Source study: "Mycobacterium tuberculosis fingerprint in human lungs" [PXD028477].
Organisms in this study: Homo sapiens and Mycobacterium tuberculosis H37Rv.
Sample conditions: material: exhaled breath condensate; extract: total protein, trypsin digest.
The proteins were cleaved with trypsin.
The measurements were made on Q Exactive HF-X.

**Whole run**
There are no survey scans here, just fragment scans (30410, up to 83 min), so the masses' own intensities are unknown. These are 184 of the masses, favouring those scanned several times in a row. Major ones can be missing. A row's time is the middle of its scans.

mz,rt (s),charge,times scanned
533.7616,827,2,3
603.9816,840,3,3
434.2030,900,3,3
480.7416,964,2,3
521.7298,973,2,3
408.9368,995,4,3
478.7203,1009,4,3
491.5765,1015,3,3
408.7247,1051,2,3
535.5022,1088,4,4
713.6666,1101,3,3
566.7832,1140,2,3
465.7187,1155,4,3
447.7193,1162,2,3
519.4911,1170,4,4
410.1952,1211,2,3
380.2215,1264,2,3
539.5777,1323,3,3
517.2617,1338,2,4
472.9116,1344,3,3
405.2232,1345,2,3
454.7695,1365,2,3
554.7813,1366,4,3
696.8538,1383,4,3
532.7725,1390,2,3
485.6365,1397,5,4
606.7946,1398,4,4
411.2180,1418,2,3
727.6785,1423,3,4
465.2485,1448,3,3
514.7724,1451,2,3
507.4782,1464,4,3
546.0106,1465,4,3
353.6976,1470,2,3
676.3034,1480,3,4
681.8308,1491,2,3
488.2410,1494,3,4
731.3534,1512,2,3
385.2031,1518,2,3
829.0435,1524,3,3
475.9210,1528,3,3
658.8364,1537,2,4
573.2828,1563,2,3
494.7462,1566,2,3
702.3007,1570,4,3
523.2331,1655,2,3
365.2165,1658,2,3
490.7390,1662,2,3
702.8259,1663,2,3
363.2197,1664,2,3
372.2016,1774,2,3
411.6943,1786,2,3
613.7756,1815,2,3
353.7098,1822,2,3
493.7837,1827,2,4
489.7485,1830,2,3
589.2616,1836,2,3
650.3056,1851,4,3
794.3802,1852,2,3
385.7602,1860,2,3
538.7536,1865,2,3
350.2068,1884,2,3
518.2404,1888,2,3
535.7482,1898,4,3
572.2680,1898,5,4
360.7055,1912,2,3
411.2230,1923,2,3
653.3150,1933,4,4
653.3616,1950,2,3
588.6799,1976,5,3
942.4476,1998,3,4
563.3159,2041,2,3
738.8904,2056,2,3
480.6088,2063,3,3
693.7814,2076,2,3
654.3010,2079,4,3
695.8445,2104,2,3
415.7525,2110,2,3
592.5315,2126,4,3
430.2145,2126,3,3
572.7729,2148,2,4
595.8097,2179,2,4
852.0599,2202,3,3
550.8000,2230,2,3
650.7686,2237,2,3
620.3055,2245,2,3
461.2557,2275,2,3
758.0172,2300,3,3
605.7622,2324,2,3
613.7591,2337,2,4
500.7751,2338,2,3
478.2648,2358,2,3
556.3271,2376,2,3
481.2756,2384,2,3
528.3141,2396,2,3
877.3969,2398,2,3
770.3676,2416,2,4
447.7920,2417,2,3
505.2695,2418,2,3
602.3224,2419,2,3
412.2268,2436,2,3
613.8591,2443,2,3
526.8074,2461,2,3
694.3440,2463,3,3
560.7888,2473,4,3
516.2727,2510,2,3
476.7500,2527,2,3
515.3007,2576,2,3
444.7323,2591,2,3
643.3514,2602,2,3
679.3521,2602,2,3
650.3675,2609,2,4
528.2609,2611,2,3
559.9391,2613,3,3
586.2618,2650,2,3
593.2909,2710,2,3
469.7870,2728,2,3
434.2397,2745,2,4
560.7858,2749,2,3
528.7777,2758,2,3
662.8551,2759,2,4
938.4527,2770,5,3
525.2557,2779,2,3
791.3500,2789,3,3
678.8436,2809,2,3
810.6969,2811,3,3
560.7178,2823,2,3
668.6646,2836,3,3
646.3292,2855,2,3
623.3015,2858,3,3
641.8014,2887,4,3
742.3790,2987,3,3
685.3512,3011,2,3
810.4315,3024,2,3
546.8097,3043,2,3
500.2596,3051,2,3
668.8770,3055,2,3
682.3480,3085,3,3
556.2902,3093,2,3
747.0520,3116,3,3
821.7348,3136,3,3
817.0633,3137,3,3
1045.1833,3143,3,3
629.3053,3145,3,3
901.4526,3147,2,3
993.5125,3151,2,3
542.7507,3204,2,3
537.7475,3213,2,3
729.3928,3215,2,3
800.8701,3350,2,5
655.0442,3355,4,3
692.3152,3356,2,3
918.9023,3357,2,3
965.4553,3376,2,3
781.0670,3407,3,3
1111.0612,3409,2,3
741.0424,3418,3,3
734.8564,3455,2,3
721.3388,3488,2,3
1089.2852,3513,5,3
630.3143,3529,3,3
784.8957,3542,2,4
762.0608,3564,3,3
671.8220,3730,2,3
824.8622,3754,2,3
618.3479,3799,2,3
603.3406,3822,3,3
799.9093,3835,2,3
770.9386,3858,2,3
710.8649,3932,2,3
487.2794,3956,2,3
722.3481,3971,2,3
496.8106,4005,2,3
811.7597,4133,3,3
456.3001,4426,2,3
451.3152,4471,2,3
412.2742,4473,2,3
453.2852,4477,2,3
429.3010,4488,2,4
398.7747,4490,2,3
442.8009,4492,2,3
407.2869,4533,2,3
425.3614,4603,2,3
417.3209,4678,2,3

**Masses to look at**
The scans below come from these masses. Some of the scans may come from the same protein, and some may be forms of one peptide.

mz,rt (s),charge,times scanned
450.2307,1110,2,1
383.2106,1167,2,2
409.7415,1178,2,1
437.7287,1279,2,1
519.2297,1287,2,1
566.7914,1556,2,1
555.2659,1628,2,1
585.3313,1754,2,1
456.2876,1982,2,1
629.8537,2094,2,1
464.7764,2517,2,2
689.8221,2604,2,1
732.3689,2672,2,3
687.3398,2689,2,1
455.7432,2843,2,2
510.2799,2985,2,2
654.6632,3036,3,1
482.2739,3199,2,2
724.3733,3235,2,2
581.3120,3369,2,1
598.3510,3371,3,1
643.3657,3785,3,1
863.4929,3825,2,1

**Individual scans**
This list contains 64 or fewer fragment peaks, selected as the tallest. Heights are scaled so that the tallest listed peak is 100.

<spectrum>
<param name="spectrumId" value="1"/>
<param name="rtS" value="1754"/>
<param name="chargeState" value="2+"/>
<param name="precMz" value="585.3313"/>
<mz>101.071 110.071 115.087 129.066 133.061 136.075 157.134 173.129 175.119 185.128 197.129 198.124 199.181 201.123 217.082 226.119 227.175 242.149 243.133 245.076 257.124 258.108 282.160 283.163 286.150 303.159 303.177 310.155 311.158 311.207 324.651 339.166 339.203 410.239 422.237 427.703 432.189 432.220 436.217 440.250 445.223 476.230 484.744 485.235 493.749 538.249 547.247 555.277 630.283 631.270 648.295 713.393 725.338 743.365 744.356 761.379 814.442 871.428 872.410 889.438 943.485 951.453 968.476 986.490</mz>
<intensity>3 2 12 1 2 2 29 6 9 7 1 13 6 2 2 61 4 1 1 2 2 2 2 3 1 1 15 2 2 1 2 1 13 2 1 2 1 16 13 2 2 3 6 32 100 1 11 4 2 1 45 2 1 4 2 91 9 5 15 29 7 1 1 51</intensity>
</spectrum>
Ions assigned: 175.119 = y1, 199.181 = a2, 227.175 = b2, 713.393 = y7, 814.442 = y8, 943.485 = y9
Best match: LLETEPAAVAR
Probability correct: 30%
Alternatives: none close

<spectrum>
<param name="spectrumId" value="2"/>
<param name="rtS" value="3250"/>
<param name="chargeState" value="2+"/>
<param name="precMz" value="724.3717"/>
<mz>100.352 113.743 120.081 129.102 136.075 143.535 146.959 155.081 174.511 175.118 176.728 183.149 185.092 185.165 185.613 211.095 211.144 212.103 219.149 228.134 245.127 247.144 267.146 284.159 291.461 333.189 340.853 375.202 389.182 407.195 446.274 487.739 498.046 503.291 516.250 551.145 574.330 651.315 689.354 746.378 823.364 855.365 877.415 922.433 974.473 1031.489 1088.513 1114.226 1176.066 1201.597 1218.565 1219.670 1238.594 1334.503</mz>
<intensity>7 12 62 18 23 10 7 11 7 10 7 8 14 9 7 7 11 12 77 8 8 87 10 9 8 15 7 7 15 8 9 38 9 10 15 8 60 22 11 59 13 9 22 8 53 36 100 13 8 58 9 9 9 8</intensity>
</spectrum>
Ions assigned: 120.081 = immonium F, 155.081 = int GP, 175.118 = y1, 212.103 = int GGP, 219.149 = a2, 228.134 = int LGG, 247.144 = b2, 333.189 = y3, 446.274 = y4, 487.739 = y10++, 503.291 = y5, 516.250 = y11++, 574.330 = y6, 689.354 = y7, 746.378 = y8, 877.415 = y9, 974.473 = y10, 1031.489 = y11, 1088.513 = y12, 1201.597 = y13
Best match: FVLGGPMGDAGLTGR
Probability correct: 99%
Alternatives: none close

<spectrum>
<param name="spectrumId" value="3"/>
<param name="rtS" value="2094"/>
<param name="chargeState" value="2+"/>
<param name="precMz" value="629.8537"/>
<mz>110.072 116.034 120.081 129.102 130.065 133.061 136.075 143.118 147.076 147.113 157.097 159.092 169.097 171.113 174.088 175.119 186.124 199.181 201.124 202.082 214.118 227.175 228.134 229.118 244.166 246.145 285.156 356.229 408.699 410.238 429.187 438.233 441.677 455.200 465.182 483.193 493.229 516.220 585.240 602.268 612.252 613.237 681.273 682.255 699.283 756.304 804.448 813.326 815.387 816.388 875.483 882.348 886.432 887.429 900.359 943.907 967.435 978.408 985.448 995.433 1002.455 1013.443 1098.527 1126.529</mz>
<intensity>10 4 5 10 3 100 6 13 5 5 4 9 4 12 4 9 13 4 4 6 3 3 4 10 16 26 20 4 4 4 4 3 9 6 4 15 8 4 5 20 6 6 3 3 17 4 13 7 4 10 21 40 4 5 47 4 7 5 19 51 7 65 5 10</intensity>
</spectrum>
Ions assigned: 129.102 = y1-H2O, 143.118 = a2, 147.113 = y1, 171.113 = b2, 244.166 = y2, 285.156 = b3, 438.233 = b5-NH3, 804.448 = y8, 875.483 = y9
Best match: GLNVASTASTLPK
Probability correct: 70%
Alternatives: none close

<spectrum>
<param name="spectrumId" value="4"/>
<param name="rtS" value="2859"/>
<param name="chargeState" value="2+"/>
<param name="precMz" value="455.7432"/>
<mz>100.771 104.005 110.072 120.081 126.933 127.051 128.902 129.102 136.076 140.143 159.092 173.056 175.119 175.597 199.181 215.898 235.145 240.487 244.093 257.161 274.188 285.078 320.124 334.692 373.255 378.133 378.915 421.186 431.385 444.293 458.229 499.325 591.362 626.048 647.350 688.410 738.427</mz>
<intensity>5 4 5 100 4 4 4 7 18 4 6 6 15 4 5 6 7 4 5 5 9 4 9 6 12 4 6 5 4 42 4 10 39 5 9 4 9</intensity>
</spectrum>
Ions assigned: 120.081 = immonium F, 173.056 = b2, 175.119 = y1, 257.161 = y2-NH3, 274.188 = y2, 320.124 = b3, 373.255 = y3, 444.293 = y4, 591.362 = y5, 738.427 = y6
Best match: GDFFAVVR
Probability correct: 99%
Alternatives: none close

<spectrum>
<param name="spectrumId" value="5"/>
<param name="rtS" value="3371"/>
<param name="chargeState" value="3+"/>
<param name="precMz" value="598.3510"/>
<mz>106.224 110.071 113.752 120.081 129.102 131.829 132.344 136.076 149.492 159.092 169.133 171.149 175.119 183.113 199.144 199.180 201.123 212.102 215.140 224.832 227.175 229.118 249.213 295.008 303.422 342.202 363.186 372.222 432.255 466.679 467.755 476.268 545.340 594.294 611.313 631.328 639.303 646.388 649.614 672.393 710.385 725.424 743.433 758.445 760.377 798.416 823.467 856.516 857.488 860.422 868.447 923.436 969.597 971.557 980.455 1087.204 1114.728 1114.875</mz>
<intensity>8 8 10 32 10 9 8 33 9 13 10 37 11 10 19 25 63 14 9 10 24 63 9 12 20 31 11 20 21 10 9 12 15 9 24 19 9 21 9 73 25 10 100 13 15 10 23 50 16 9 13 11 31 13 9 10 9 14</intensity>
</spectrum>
Ions assigned: 169.133 = a2, 175.119 = y1, 372.222 = y7++, 432.255 = y4, 545.340 = y5, 594.294 = b7-NH3, 611.313 = b7, 646.388 = y6, 710.385 = b8, 725.424 = y7-H2O, 743.433 = y7, 823.467 = b9, 857.488 = y8
Best match: VPANASAVILNPTLVASR
Probability correct: 90%
Alternatives: none close

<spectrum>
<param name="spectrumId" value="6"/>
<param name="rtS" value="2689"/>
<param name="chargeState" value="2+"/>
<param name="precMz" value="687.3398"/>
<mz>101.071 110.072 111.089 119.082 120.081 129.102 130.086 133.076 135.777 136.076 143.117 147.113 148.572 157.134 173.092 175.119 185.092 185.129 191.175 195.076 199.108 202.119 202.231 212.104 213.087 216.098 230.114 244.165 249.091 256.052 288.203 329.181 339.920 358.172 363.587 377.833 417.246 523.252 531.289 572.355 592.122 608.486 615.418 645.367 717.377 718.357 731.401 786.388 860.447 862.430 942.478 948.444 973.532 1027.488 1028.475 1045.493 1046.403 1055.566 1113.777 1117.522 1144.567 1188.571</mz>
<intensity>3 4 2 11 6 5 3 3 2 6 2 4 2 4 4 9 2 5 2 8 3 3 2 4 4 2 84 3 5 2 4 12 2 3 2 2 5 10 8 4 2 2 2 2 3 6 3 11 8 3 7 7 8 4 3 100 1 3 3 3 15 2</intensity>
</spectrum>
Ions assigned: 101.071 = immonium Q, 175.119 = y1, 199.108 = int PT, 202.119 = a2, 212.104 = b2-H2O, 213.087 = b2-NH3, 230.114 = b2, 288.203 = y2, 329.181 = b3, 417.246 = y3, 523.252 = y8++, 718.357 = y5, 948.444 = y7, 1027.488 = y8-H2O, 1028.475 = y8-NH3, 1045.493 = y8, 1144.567 = y9
Best match: TQVPTEWDELR
Probability correct: 99%
Alternatives: none close

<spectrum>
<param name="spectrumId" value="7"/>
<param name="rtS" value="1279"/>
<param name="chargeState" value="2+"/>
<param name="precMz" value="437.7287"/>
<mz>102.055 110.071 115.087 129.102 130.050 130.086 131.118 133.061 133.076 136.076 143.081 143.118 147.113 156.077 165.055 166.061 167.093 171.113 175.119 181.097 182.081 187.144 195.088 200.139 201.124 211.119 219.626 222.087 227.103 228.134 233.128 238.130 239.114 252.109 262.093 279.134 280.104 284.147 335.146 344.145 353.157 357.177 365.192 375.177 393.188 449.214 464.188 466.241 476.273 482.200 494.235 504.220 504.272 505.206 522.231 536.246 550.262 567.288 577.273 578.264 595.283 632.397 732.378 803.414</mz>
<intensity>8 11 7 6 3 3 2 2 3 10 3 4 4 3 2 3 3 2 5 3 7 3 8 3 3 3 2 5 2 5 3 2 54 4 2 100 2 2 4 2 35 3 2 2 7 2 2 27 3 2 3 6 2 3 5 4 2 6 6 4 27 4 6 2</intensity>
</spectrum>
Ions assigned: 102.055 = immonium E, 115.087 = a2, 129.102 = y1-H2O, 130.086 = y1-NH3, 143.081 = b2, 147.113 = y1, 504.272 = y4, 732.378 = y6, 803.414 = y7
Best match: AADIDLEK
Probability correct: 60%
Alternatives: none close

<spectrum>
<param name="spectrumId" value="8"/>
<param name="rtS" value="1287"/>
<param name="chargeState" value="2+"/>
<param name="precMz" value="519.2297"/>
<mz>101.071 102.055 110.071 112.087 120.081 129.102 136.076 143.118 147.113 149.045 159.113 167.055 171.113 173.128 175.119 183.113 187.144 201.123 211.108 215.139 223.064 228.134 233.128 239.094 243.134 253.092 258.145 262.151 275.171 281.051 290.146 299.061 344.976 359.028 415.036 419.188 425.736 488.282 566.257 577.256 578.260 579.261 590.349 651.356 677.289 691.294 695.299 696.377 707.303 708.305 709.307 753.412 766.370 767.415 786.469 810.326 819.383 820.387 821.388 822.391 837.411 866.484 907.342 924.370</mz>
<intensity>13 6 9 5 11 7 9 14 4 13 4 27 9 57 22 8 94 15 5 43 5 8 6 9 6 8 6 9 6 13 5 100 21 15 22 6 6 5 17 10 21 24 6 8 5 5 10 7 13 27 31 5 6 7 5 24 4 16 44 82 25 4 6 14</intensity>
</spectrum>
Ions assigned: 102.055 = immonium E, 112.087 = immonium R-NH3, 120.081 = immonium F, 175.119 = y1, 211.108 = b2-NH3, 228.134 = b2, 290.146 = y2, 419.188 = y3, 566.257 = y4, 677.289 = y5-H2O, 695.299 = y5, 810.326 = y6, 907.342 = y7-NH3, 924.370 = y7
Best match: LNDEFEDR
Probability correct: 90%
Alternatives: none close

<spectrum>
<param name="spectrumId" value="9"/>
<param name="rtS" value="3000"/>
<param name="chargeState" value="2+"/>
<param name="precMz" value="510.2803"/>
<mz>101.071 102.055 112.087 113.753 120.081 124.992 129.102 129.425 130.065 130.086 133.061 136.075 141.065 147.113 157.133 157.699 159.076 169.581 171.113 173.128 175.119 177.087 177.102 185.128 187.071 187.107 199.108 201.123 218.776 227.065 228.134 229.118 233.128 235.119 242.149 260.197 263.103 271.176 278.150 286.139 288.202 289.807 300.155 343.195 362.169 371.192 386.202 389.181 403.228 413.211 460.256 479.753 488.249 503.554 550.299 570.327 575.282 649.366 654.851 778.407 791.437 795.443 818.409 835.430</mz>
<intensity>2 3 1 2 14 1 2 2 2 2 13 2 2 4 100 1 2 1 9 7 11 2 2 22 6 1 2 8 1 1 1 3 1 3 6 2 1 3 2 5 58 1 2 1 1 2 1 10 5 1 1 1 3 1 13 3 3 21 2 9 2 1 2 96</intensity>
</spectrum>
Ions assigned: 102.055 = immonium E, 112.087 = immonium R-NH3, 120.081 = immonium F, 157.133 = a2, 159.076 = int GE-CO, 171.113 = int IG, 175.119 = y1, 185.128 = b2, 187.071 = int GE, 201.123 = int EV-CO, 229.118 = int EV, 242.149 = b3, 263.103 = int FD, 271.176 = y2-NH3, 286.139 = int GEV, 288.202 = y2, 300.155 = int IGE, 343.195 = a4, 362.169 = int VFD, 371.192 = b4, 386.202 = y3-NH3, 403.228 = y3, 550.299 = y4, 649.366 = y5, 778.407 = y6, 818.409 = y7-NH3, 835.430 = y7
Best match: AIGEVFDLR
Probability correct: 99%
Alternatives: none close

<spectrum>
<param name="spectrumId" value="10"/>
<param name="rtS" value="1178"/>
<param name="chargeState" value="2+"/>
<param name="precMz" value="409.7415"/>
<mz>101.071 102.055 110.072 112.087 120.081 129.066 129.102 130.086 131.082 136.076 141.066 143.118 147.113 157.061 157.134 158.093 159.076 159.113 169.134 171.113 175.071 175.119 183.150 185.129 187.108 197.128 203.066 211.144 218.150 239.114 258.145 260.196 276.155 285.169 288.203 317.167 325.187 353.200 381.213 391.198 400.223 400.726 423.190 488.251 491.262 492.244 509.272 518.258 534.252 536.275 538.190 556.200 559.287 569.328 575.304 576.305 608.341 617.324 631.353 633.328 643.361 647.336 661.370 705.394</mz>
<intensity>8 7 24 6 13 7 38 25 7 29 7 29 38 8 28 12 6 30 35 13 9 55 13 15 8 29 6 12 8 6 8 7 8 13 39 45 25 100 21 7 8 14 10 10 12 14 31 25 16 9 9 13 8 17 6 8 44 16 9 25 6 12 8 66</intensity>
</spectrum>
Ions assigned: 101.071 = immonium Q, 129.102 = y1-H2O, 130.086 = y1-NH3, 136.076 = immonium Y, 147.113 = y1, 183.150 = a2, 211.144 = b2, 218.150 = y2, 325.187 = int PVQ, 353.200 = y6++, 381.213 = y3, 391.198 = int VQY, 488.251 = int PVQY, 491.262 = y4-H2O, 492.244 = y4-NH3, 509.272 = y4, 559.287 = int PVQYA, 608.341 = y5, 705.394 = y6
Best match: IPVQYAK
Probability correct: 98%
Alternatives: none close

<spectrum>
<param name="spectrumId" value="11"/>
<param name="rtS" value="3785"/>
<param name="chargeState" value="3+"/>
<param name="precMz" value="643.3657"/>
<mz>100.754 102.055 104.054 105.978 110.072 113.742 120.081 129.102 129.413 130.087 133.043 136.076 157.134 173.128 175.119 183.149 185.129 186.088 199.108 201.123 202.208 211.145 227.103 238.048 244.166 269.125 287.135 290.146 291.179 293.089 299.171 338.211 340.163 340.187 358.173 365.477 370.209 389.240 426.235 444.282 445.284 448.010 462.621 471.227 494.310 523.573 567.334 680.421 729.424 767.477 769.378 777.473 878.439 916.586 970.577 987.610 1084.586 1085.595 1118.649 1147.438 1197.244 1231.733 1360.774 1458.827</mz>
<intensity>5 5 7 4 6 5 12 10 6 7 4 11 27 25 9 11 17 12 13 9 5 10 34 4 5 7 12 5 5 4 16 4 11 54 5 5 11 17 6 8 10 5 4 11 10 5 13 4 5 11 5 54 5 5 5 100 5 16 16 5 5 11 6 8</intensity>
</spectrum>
Ions assigned: 102.055 = immonium E, 104.054 = immonium M, 110.072 = immonium H, 157.134 = a2, 175.119 = y1, 183.149 = int PL-CO, 185.129 = b2, 186.088 = int NA, 199.108 = int TP, 211.145 = int PL, 227.103 = int PE, 269.125 = int NAT-H2O, 287.135 = int NAT, 299.171 = b3, 340.187 = int PEL, 370.209 = b4, 389.240 = y7++, 471.227 = int PELM, 494.310 = y9++, 567.334 = y5, 680.421 = y6, 729.424 = y13++, 777.473 = y7, 970.577 = y9-NH3, 987.610 = y9, 1118.649 = y10, 1231.733 = y11, 1360.774 = y12
Best match: AINATPELMPLPIALAHR
Probability correct: 99%
Alternatives: none close

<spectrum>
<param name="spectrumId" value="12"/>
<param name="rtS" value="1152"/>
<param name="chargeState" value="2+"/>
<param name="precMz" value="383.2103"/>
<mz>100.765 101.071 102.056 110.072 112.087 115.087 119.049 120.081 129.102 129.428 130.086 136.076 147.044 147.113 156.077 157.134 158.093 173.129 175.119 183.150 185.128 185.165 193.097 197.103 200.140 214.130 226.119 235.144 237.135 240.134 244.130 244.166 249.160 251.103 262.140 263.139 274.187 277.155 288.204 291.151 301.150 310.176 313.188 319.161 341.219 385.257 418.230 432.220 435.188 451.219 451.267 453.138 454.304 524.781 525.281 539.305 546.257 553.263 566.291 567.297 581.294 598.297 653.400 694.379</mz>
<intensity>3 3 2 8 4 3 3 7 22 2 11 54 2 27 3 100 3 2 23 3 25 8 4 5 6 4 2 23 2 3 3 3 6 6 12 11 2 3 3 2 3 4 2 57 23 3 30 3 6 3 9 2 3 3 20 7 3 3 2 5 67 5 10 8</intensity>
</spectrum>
Ions assigned: 129.102 = y1-H2O, 130.086 = y1-NH3, 136.076 = immonium Y, 147.113 = y1, 157.134 = a2, 185.128 = b2, 235.144 = int YV-CO, 244.130 = y2-H2O, 249.160 = int LY-CO, 262.140 = y2, 263.139 = int YV, 277.155 = int LY, 291.151 = y5++, 301.150 = y3-H2O, 319.161 = y3, 418.230 = y4, 435.188 = int YVGD, 581.294 = y5, 694.379 = y6
Best match: ALYVGDK
Probability correct: 99%
Alternatives: none close

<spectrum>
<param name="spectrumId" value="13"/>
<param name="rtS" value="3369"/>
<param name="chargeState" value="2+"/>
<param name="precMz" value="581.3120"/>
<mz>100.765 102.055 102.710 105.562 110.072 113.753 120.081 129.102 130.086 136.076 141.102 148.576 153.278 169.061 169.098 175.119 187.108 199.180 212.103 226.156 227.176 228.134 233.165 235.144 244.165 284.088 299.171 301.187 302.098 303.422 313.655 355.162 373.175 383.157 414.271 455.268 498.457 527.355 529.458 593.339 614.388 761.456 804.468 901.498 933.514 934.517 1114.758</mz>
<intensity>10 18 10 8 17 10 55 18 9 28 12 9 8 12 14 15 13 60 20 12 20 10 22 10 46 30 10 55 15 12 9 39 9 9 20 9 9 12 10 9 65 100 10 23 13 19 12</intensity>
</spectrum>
Ions assigned: 102.055 = a1, 120.081 = immonium F, 129.102 = y1-H2O, 130.086 = y1-NH3, 169.061 = b2-H2O, 199.180 = int LI-CO, 226.156 = y2-H2O, 227.176 = int LI, 244.165 = y2, 284.088 = b3-H2O, 301.187 = y3, 302.098 = b3, 383.157 = b4-H2O, 414.271 = y4, 527.355 = y5, 614.388 = y6, 761.456 = y7
Best match: EGDVFSLIGPK
Probability correct: 99%
Alternatives: none close

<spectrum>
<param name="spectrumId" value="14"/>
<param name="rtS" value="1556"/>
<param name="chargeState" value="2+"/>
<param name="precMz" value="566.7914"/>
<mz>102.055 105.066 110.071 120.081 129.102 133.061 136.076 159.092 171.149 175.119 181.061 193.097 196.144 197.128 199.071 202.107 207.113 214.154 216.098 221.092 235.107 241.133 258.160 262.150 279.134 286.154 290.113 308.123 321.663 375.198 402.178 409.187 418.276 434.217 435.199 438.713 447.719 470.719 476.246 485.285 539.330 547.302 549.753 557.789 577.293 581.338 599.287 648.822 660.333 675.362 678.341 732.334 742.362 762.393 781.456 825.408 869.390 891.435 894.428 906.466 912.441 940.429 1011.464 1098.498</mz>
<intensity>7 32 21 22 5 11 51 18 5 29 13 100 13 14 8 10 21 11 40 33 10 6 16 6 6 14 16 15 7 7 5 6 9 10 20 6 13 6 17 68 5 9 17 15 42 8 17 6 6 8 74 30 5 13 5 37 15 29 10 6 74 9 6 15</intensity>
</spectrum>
Ions assigned: 102.055 = immonium E, 175.119 = y1, 214.154 = a2, 286.154 = y2-NH3, 434.217 = y3, 547.302 = y4, 557.789 = parent-H2O++, 675.362 = y5, 762.393 = y6, 891.435 = y7
Best match: QIESQLMQR
Probability correct: 90%
Alternatives: none close
Likely co-fragmented peptide: GYSFTTTAER (2+), giving 221.092 = b2, 308.123 = b3, 375.198 = y3, 476.246 = y4, 577.293 = y5, 678.341 = y6, 825.408 = y7, 912.441 = y8

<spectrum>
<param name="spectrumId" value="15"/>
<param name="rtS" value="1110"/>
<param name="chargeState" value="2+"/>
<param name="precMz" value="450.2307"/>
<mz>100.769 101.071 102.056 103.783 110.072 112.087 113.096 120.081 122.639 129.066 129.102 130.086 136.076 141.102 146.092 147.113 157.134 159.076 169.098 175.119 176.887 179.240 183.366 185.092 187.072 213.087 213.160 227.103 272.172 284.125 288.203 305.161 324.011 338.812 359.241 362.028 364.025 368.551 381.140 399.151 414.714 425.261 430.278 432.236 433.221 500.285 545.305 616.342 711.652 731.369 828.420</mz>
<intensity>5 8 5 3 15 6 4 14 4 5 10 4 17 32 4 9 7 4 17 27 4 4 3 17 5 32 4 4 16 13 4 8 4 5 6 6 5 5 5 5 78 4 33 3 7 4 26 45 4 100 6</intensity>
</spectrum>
Ions assigned: 112.087 = immonium R-NH3, 141.102 = a2, 159.076 = int DA-CO, 169.098 = b2, 175.119 = y1, 185.092 = int PD-CO, 187.072 = int DA, 213.087 = int PD, 284.125 = b3, 288.203 = y2, 359.241 = y3, 399.151 = int PDAD, 414.714 = y8++, 430.278 = y4, 545.305 = y5, 616.342 = y6, 731.369 = y7, 828.420 = y8
Best match: APDADAALR
Probability correct: 99%
Alternatives: none close

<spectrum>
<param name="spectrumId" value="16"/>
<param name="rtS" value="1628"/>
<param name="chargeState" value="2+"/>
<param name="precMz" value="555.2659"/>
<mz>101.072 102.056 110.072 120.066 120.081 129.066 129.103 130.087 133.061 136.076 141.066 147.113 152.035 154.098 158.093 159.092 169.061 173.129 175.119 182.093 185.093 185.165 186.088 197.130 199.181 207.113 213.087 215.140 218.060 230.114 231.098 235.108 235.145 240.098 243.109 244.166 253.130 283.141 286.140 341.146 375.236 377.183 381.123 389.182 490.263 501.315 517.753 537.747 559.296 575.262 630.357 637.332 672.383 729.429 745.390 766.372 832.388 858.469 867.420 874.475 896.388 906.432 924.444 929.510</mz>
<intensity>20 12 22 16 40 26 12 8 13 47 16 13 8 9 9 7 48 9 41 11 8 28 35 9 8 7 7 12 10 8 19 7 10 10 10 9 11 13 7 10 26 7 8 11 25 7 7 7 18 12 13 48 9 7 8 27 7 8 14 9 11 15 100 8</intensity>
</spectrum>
Ions assigned: 101.072 = immonium Q, 102.056 = immonium E, 120.081 = immonium F, 158.093 = a2, 169.061 = b2-NH3, 175.119 = y1, 186.088 = b2, 213.087 = int TE-H2O, 231.098 = int TE, 243.109 = b3, 375.236 = y3, 490.263 = y4, 517.753 = y9-H2O++, 637.332 = y5, 766.372 = y6, 867.420 = y7, 906.432 = y8-H2O, 924.444 = y8
Best match: GQGTEFDSLR
Probability correct: 99%
Alternatives: none close

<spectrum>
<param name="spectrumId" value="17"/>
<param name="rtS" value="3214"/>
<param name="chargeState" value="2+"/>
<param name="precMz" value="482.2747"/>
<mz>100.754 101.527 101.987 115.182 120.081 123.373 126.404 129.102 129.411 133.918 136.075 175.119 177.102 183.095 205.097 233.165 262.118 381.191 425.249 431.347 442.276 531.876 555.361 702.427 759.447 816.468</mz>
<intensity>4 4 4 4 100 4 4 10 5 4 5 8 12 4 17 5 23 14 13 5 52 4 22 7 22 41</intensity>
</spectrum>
Ions assigned: 120.081 = immonium F, 175.119 = y1, 177.102 = a2, 205.097 = b2, 262.118 = b3, 425.249 = y4-NH3, 442.276 = y4, 555.361 = y5, 702.427 = y6, 759.447 = y7, 816.468 = y8
Best match: FGGFIPGIR
Probability correct: 99%
Alternatives: none close

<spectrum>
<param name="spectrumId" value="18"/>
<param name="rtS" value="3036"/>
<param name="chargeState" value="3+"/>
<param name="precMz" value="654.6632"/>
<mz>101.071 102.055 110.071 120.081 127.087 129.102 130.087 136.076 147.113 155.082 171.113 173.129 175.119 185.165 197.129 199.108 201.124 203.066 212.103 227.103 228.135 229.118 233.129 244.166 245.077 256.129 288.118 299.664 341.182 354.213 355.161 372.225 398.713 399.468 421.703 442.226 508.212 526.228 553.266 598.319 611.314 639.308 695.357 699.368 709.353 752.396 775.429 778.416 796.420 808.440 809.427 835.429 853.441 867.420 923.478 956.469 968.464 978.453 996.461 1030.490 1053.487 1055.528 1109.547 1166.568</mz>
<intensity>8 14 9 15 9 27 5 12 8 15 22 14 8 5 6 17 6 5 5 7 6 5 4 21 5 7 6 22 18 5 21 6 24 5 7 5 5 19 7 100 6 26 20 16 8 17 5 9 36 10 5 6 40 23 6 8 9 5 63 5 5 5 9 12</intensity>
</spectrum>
Ions assigned: 101.071 = immonium Q, 102.055 = immonium E, 110.071 = immonium H, 127.087 = int GP-CO, 129.102 = y1-H2O, 130.087 = y1-NH3, 147.113 = y1, 155.082 = int GP, 171.113 = int LG, 199.108 = int PT, 201.124 = int ID-CO, 203.066 = b2, 227.103 = int PE, 229.118 = int ID, 244.166 = y2, 245.077 = int DE, 256.129 = int GPT, 299.664 = y5++, 341.182 = y6-H2O++, 354.213 = y3-H2O, 355.161 = int PEQ, 372.225 = y3, 398.713 = y7++, 508.212 = b5-H2O, 526.228 = b5, 598.319 = y5, 611.314 = a6, 639.308 = b6, 699.368 = y6, 752.396 = b7, 778.416 = y7-H2O, 796.420 = y7, 835.429 = y8-H2O, 853.441 = y8, 867.420 = b8, 968.464 = a9, 978.453 = b9-H2O, 996.461 = b9, 1109.547 = b10, 1166.568 = b11
Best match: DSVSHIIDELGPTPEQPK
Probability correct: 99%
Alternatives: none close

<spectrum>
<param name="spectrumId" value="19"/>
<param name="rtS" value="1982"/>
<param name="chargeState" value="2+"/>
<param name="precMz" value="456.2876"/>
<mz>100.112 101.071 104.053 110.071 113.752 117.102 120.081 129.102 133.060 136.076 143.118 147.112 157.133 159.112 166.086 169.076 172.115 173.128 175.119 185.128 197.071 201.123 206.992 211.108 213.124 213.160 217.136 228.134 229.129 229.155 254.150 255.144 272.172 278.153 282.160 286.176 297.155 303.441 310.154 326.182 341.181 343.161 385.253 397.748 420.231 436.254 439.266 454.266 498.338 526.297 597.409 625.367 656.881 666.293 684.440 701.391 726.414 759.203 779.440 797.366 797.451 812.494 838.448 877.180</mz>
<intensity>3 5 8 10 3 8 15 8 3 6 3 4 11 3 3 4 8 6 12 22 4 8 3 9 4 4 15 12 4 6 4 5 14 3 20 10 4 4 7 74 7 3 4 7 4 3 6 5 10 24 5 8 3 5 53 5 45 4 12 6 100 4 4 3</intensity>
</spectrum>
Ions assigned: 101.071 = immonium Q, 175.119 = y1, 211.108 = b2-NH3, 228.134 = b2, 255.144 = y2-NH3, 272.172 = y2, 297.155 = b3-H2O, 385.253 = y3, 397.748 = y7-H2O++, 498.338 = y4, 597.409 = y5, 684.440 = y6, 812.494 = y7
Best match: VQSVLLPR
Probability correct: 99%
Alternatives: none close

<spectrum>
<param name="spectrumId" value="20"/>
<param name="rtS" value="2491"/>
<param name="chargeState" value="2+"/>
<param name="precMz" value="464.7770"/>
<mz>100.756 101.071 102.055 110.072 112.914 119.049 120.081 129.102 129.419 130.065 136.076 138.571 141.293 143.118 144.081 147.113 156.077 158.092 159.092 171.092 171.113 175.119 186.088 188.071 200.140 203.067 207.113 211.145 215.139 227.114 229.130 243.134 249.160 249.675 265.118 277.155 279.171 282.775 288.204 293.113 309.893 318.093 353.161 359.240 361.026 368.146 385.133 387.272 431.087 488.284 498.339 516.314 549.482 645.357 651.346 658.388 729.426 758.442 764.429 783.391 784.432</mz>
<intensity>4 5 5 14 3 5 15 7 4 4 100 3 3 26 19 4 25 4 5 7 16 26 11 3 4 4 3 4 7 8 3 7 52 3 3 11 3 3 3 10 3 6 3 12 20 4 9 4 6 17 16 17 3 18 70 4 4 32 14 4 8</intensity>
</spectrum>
Ions assigned: 102.055 = immonium E, 143.118 = a2, 158.092 = y1-NH3, 171.113 = b2, 175.119 = y1, 288.204 = y2, 387.272 = y3, 516.314 = y4, 645.357 = y5, 758.442 = y6
Best match: AVLEEVLR
Probability correct: 99%
Alternatives: none close

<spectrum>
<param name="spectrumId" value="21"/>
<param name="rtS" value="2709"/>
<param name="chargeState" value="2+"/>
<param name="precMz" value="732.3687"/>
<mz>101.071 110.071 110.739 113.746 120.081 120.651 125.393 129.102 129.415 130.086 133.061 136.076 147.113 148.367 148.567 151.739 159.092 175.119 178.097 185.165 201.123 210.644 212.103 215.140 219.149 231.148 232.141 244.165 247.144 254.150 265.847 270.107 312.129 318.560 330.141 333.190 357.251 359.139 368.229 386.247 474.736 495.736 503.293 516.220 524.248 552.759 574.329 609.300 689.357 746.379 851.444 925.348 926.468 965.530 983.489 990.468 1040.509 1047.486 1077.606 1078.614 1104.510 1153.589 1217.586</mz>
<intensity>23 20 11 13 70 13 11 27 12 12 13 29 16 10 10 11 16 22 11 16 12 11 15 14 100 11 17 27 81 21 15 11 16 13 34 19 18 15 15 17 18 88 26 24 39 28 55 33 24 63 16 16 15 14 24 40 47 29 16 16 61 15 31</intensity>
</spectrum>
Relative to scan 2, the neutral mass is about 15.99 Da heavier. Shared peaks include scan 2's b2, y1, y3, y5, y6, y7 and y8. Moved by the same mass, divided by the ion's charge: that scan's y10 to 990.468, y10++ to 495.736, y11 to 1047.486, y11++ to 524.248, y12 to 1104.510.
Ions assigned: 120.081 = immonium F, 175.119 = y1, 212.103 = int GGP, 215.140 = int LT, 219.149 = a2, 232.141 = y2, 247.144 = b2, 333.190 = y3, 359.139 = int GGPM(ox), 495.736 = y10++, 503.293 = y5, 524.248 = y11++, 552.759 = y12++, 574.329 = y6, 609.300 = y13++, 689.357 = y7, 746.379 = y8, 926.468 = y10-CH4SO, 983.489 = y11-CH4SO, 990.468 = y10, 1040.509 = y12-CH4SO, 1047.486 = y11, 1104.510 = y12, 1153.589 = y13-CH4SO, 1217.586 = y13
Best match: FVLGGPM(ox)GDAGLTGR
Probability correct: 99%
Alternatives: none close

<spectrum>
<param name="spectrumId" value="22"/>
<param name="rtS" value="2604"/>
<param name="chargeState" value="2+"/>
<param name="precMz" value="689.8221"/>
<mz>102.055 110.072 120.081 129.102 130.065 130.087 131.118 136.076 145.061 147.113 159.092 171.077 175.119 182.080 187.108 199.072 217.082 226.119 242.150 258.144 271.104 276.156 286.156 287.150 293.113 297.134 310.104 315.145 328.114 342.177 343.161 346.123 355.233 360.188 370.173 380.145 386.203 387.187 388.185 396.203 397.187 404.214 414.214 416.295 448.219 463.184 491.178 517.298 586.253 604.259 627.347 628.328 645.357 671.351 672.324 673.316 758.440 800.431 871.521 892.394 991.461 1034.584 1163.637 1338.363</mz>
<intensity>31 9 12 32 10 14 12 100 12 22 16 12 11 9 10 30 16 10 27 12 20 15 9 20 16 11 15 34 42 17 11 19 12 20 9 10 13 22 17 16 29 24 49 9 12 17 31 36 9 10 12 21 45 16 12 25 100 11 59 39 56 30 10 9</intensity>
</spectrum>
Ions assigned: 129.102 = y1-H2O, 130.087 = y1-NH3, 145.061 = b2, 147.113 = y1, 159.092 = immonium W, 271.104 = b4-H2O, 360.188 = a5, 370.173 = b5-H2O, 388.185 = b5, 448.219 = y3, 892.394 = y7, 991.461 = y8
Best match: SGSGVVGNSWWDK
Probability correct: 90%
Alternatives: none close
Likely co-fragmented peptide: ESEYLLQLQEK (2+), giving 217.082 = b2, 276.156 = y2, 346.123 = b3, 404.214 = y3, 517.298 = y4, 645.357 = y5, 758.440 = y6, 871.521 = y7, 1034.584 = y8, 1163.637 = y9

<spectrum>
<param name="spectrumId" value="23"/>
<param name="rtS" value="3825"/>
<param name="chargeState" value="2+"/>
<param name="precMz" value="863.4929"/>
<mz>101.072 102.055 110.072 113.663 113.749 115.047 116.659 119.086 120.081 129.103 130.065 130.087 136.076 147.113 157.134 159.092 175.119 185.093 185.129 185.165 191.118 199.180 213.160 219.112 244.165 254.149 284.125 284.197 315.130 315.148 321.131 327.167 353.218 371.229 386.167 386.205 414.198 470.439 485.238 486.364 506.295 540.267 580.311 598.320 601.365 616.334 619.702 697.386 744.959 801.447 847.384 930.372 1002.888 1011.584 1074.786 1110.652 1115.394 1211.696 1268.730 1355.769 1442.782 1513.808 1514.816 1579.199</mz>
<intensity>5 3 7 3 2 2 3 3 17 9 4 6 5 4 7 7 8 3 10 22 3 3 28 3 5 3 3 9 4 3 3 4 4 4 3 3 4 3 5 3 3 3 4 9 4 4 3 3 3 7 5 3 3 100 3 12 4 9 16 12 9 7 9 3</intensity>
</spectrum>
Ions assigned: 102.055 = immonium E, 157.134 = int LA-CO, 175.119 = y1, 185.129 = int LA, 185.165 = a2, 213.160 = b2, 284.197 = b3, 353.218 = b4-H2O, 371.229 = b4, 506.295 = y9++, 540.267 = int PIAEE, 598.320 = b7-H2O, 601.365 = y5, 616.334 = b7, 697.386 = b8-H2O, 801.447 = y7, 1011.584 = y9, 1110.652 = y10, 1211.696 = y11, 1268.730 = y12, 1442.782 = y14
Best match: VLASSGTVPIAEELLAR
Probability correct: 99%
Alternatives: none close

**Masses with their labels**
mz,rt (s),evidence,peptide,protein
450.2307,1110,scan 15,APDADAALR,glnE
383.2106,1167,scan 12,ALYVGDK,mce1D
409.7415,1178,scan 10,IPVQYAK,secY
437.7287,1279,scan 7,AADIDLEK (uncertain),"metK, if the peptide is right"
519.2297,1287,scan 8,LNDEFEDR,ahpC
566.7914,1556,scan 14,QIESQLMQR,secY
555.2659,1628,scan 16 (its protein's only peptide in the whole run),GQGTEFDSLR,Possible conserved membrane protein (O69661) (rests on one peptide)
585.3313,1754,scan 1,LLETEPAAVAR (only a guess),"glnE, if the peptide is right"
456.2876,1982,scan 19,VQSVLLPR,glnE
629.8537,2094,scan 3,GLNVASTASTLPK (uncertain),"mce1D, if the peptide is right"
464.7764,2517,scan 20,AVLEEVLR,XPB
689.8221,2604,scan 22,SGSGVVGNSWWDK,secY
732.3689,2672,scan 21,FVLGGPM(ox)GDAGLTGR,metK
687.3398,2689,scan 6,TQVPTEWDELR,mce1D
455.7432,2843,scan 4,GDFFAVVR,mce1D
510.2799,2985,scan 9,AIGEVFDLR,metK
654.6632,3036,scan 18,DSVSHIIDELGPTPEQPK,mce1D
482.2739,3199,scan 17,FGGFIPGIR,secY
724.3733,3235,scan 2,FVLGGPMGDAGLTGR,metK
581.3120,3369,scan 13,EGDVFSLIGPK,XPB
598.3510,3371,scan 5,VPANASAVILNPTLVASR,mce1D
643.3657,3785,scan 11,AINATPELMPLPIALAHR,metK
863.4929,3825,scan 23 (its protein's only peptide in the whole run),VLASSGTVPIAEELLAR,fcoT (rests on one peptide)

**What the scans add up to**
- Scans 2, 9, 11 and 21: 3 peptides of S-adenosylmethionine synthase (metK, P9WGV1). These scans cover residues 142-159, 251-265 and 349-357 of its 403 residues. Scan 7 may belong here too.
- Scans 4, 5, 6, 12 and 18: 5 peptides of Mce-family protein Mce1D (mce1D, O07416). These scans cover residues 58-64, 97-114, 139-167 and 207-214 of its 530 residues. Scan 3 may belong here too.
- Scans 10, 14, 17 and 22: 4 peptides of Protein translocase subunit SecY (secY, P9WGN3). These scans cover residues 242-248, 294-306, 352-360 and 426-434 of its 441 residues.
- Scans 13 and 20: 2 peptides of DNA 3'-5' helicase XPB (XPB, O53873). These scans cover residues 114-121 and 333-343 of its 549 residues.
- Scans 15 and 19: 2 peptides of Bifunctional glutamine synthetase adenylyltransferase/adenylyl-removing enzyme (glnE, P9WN27). These scans cover residues 53-61 and 539-546 of its 994 residues. Scan 1 may belong here too.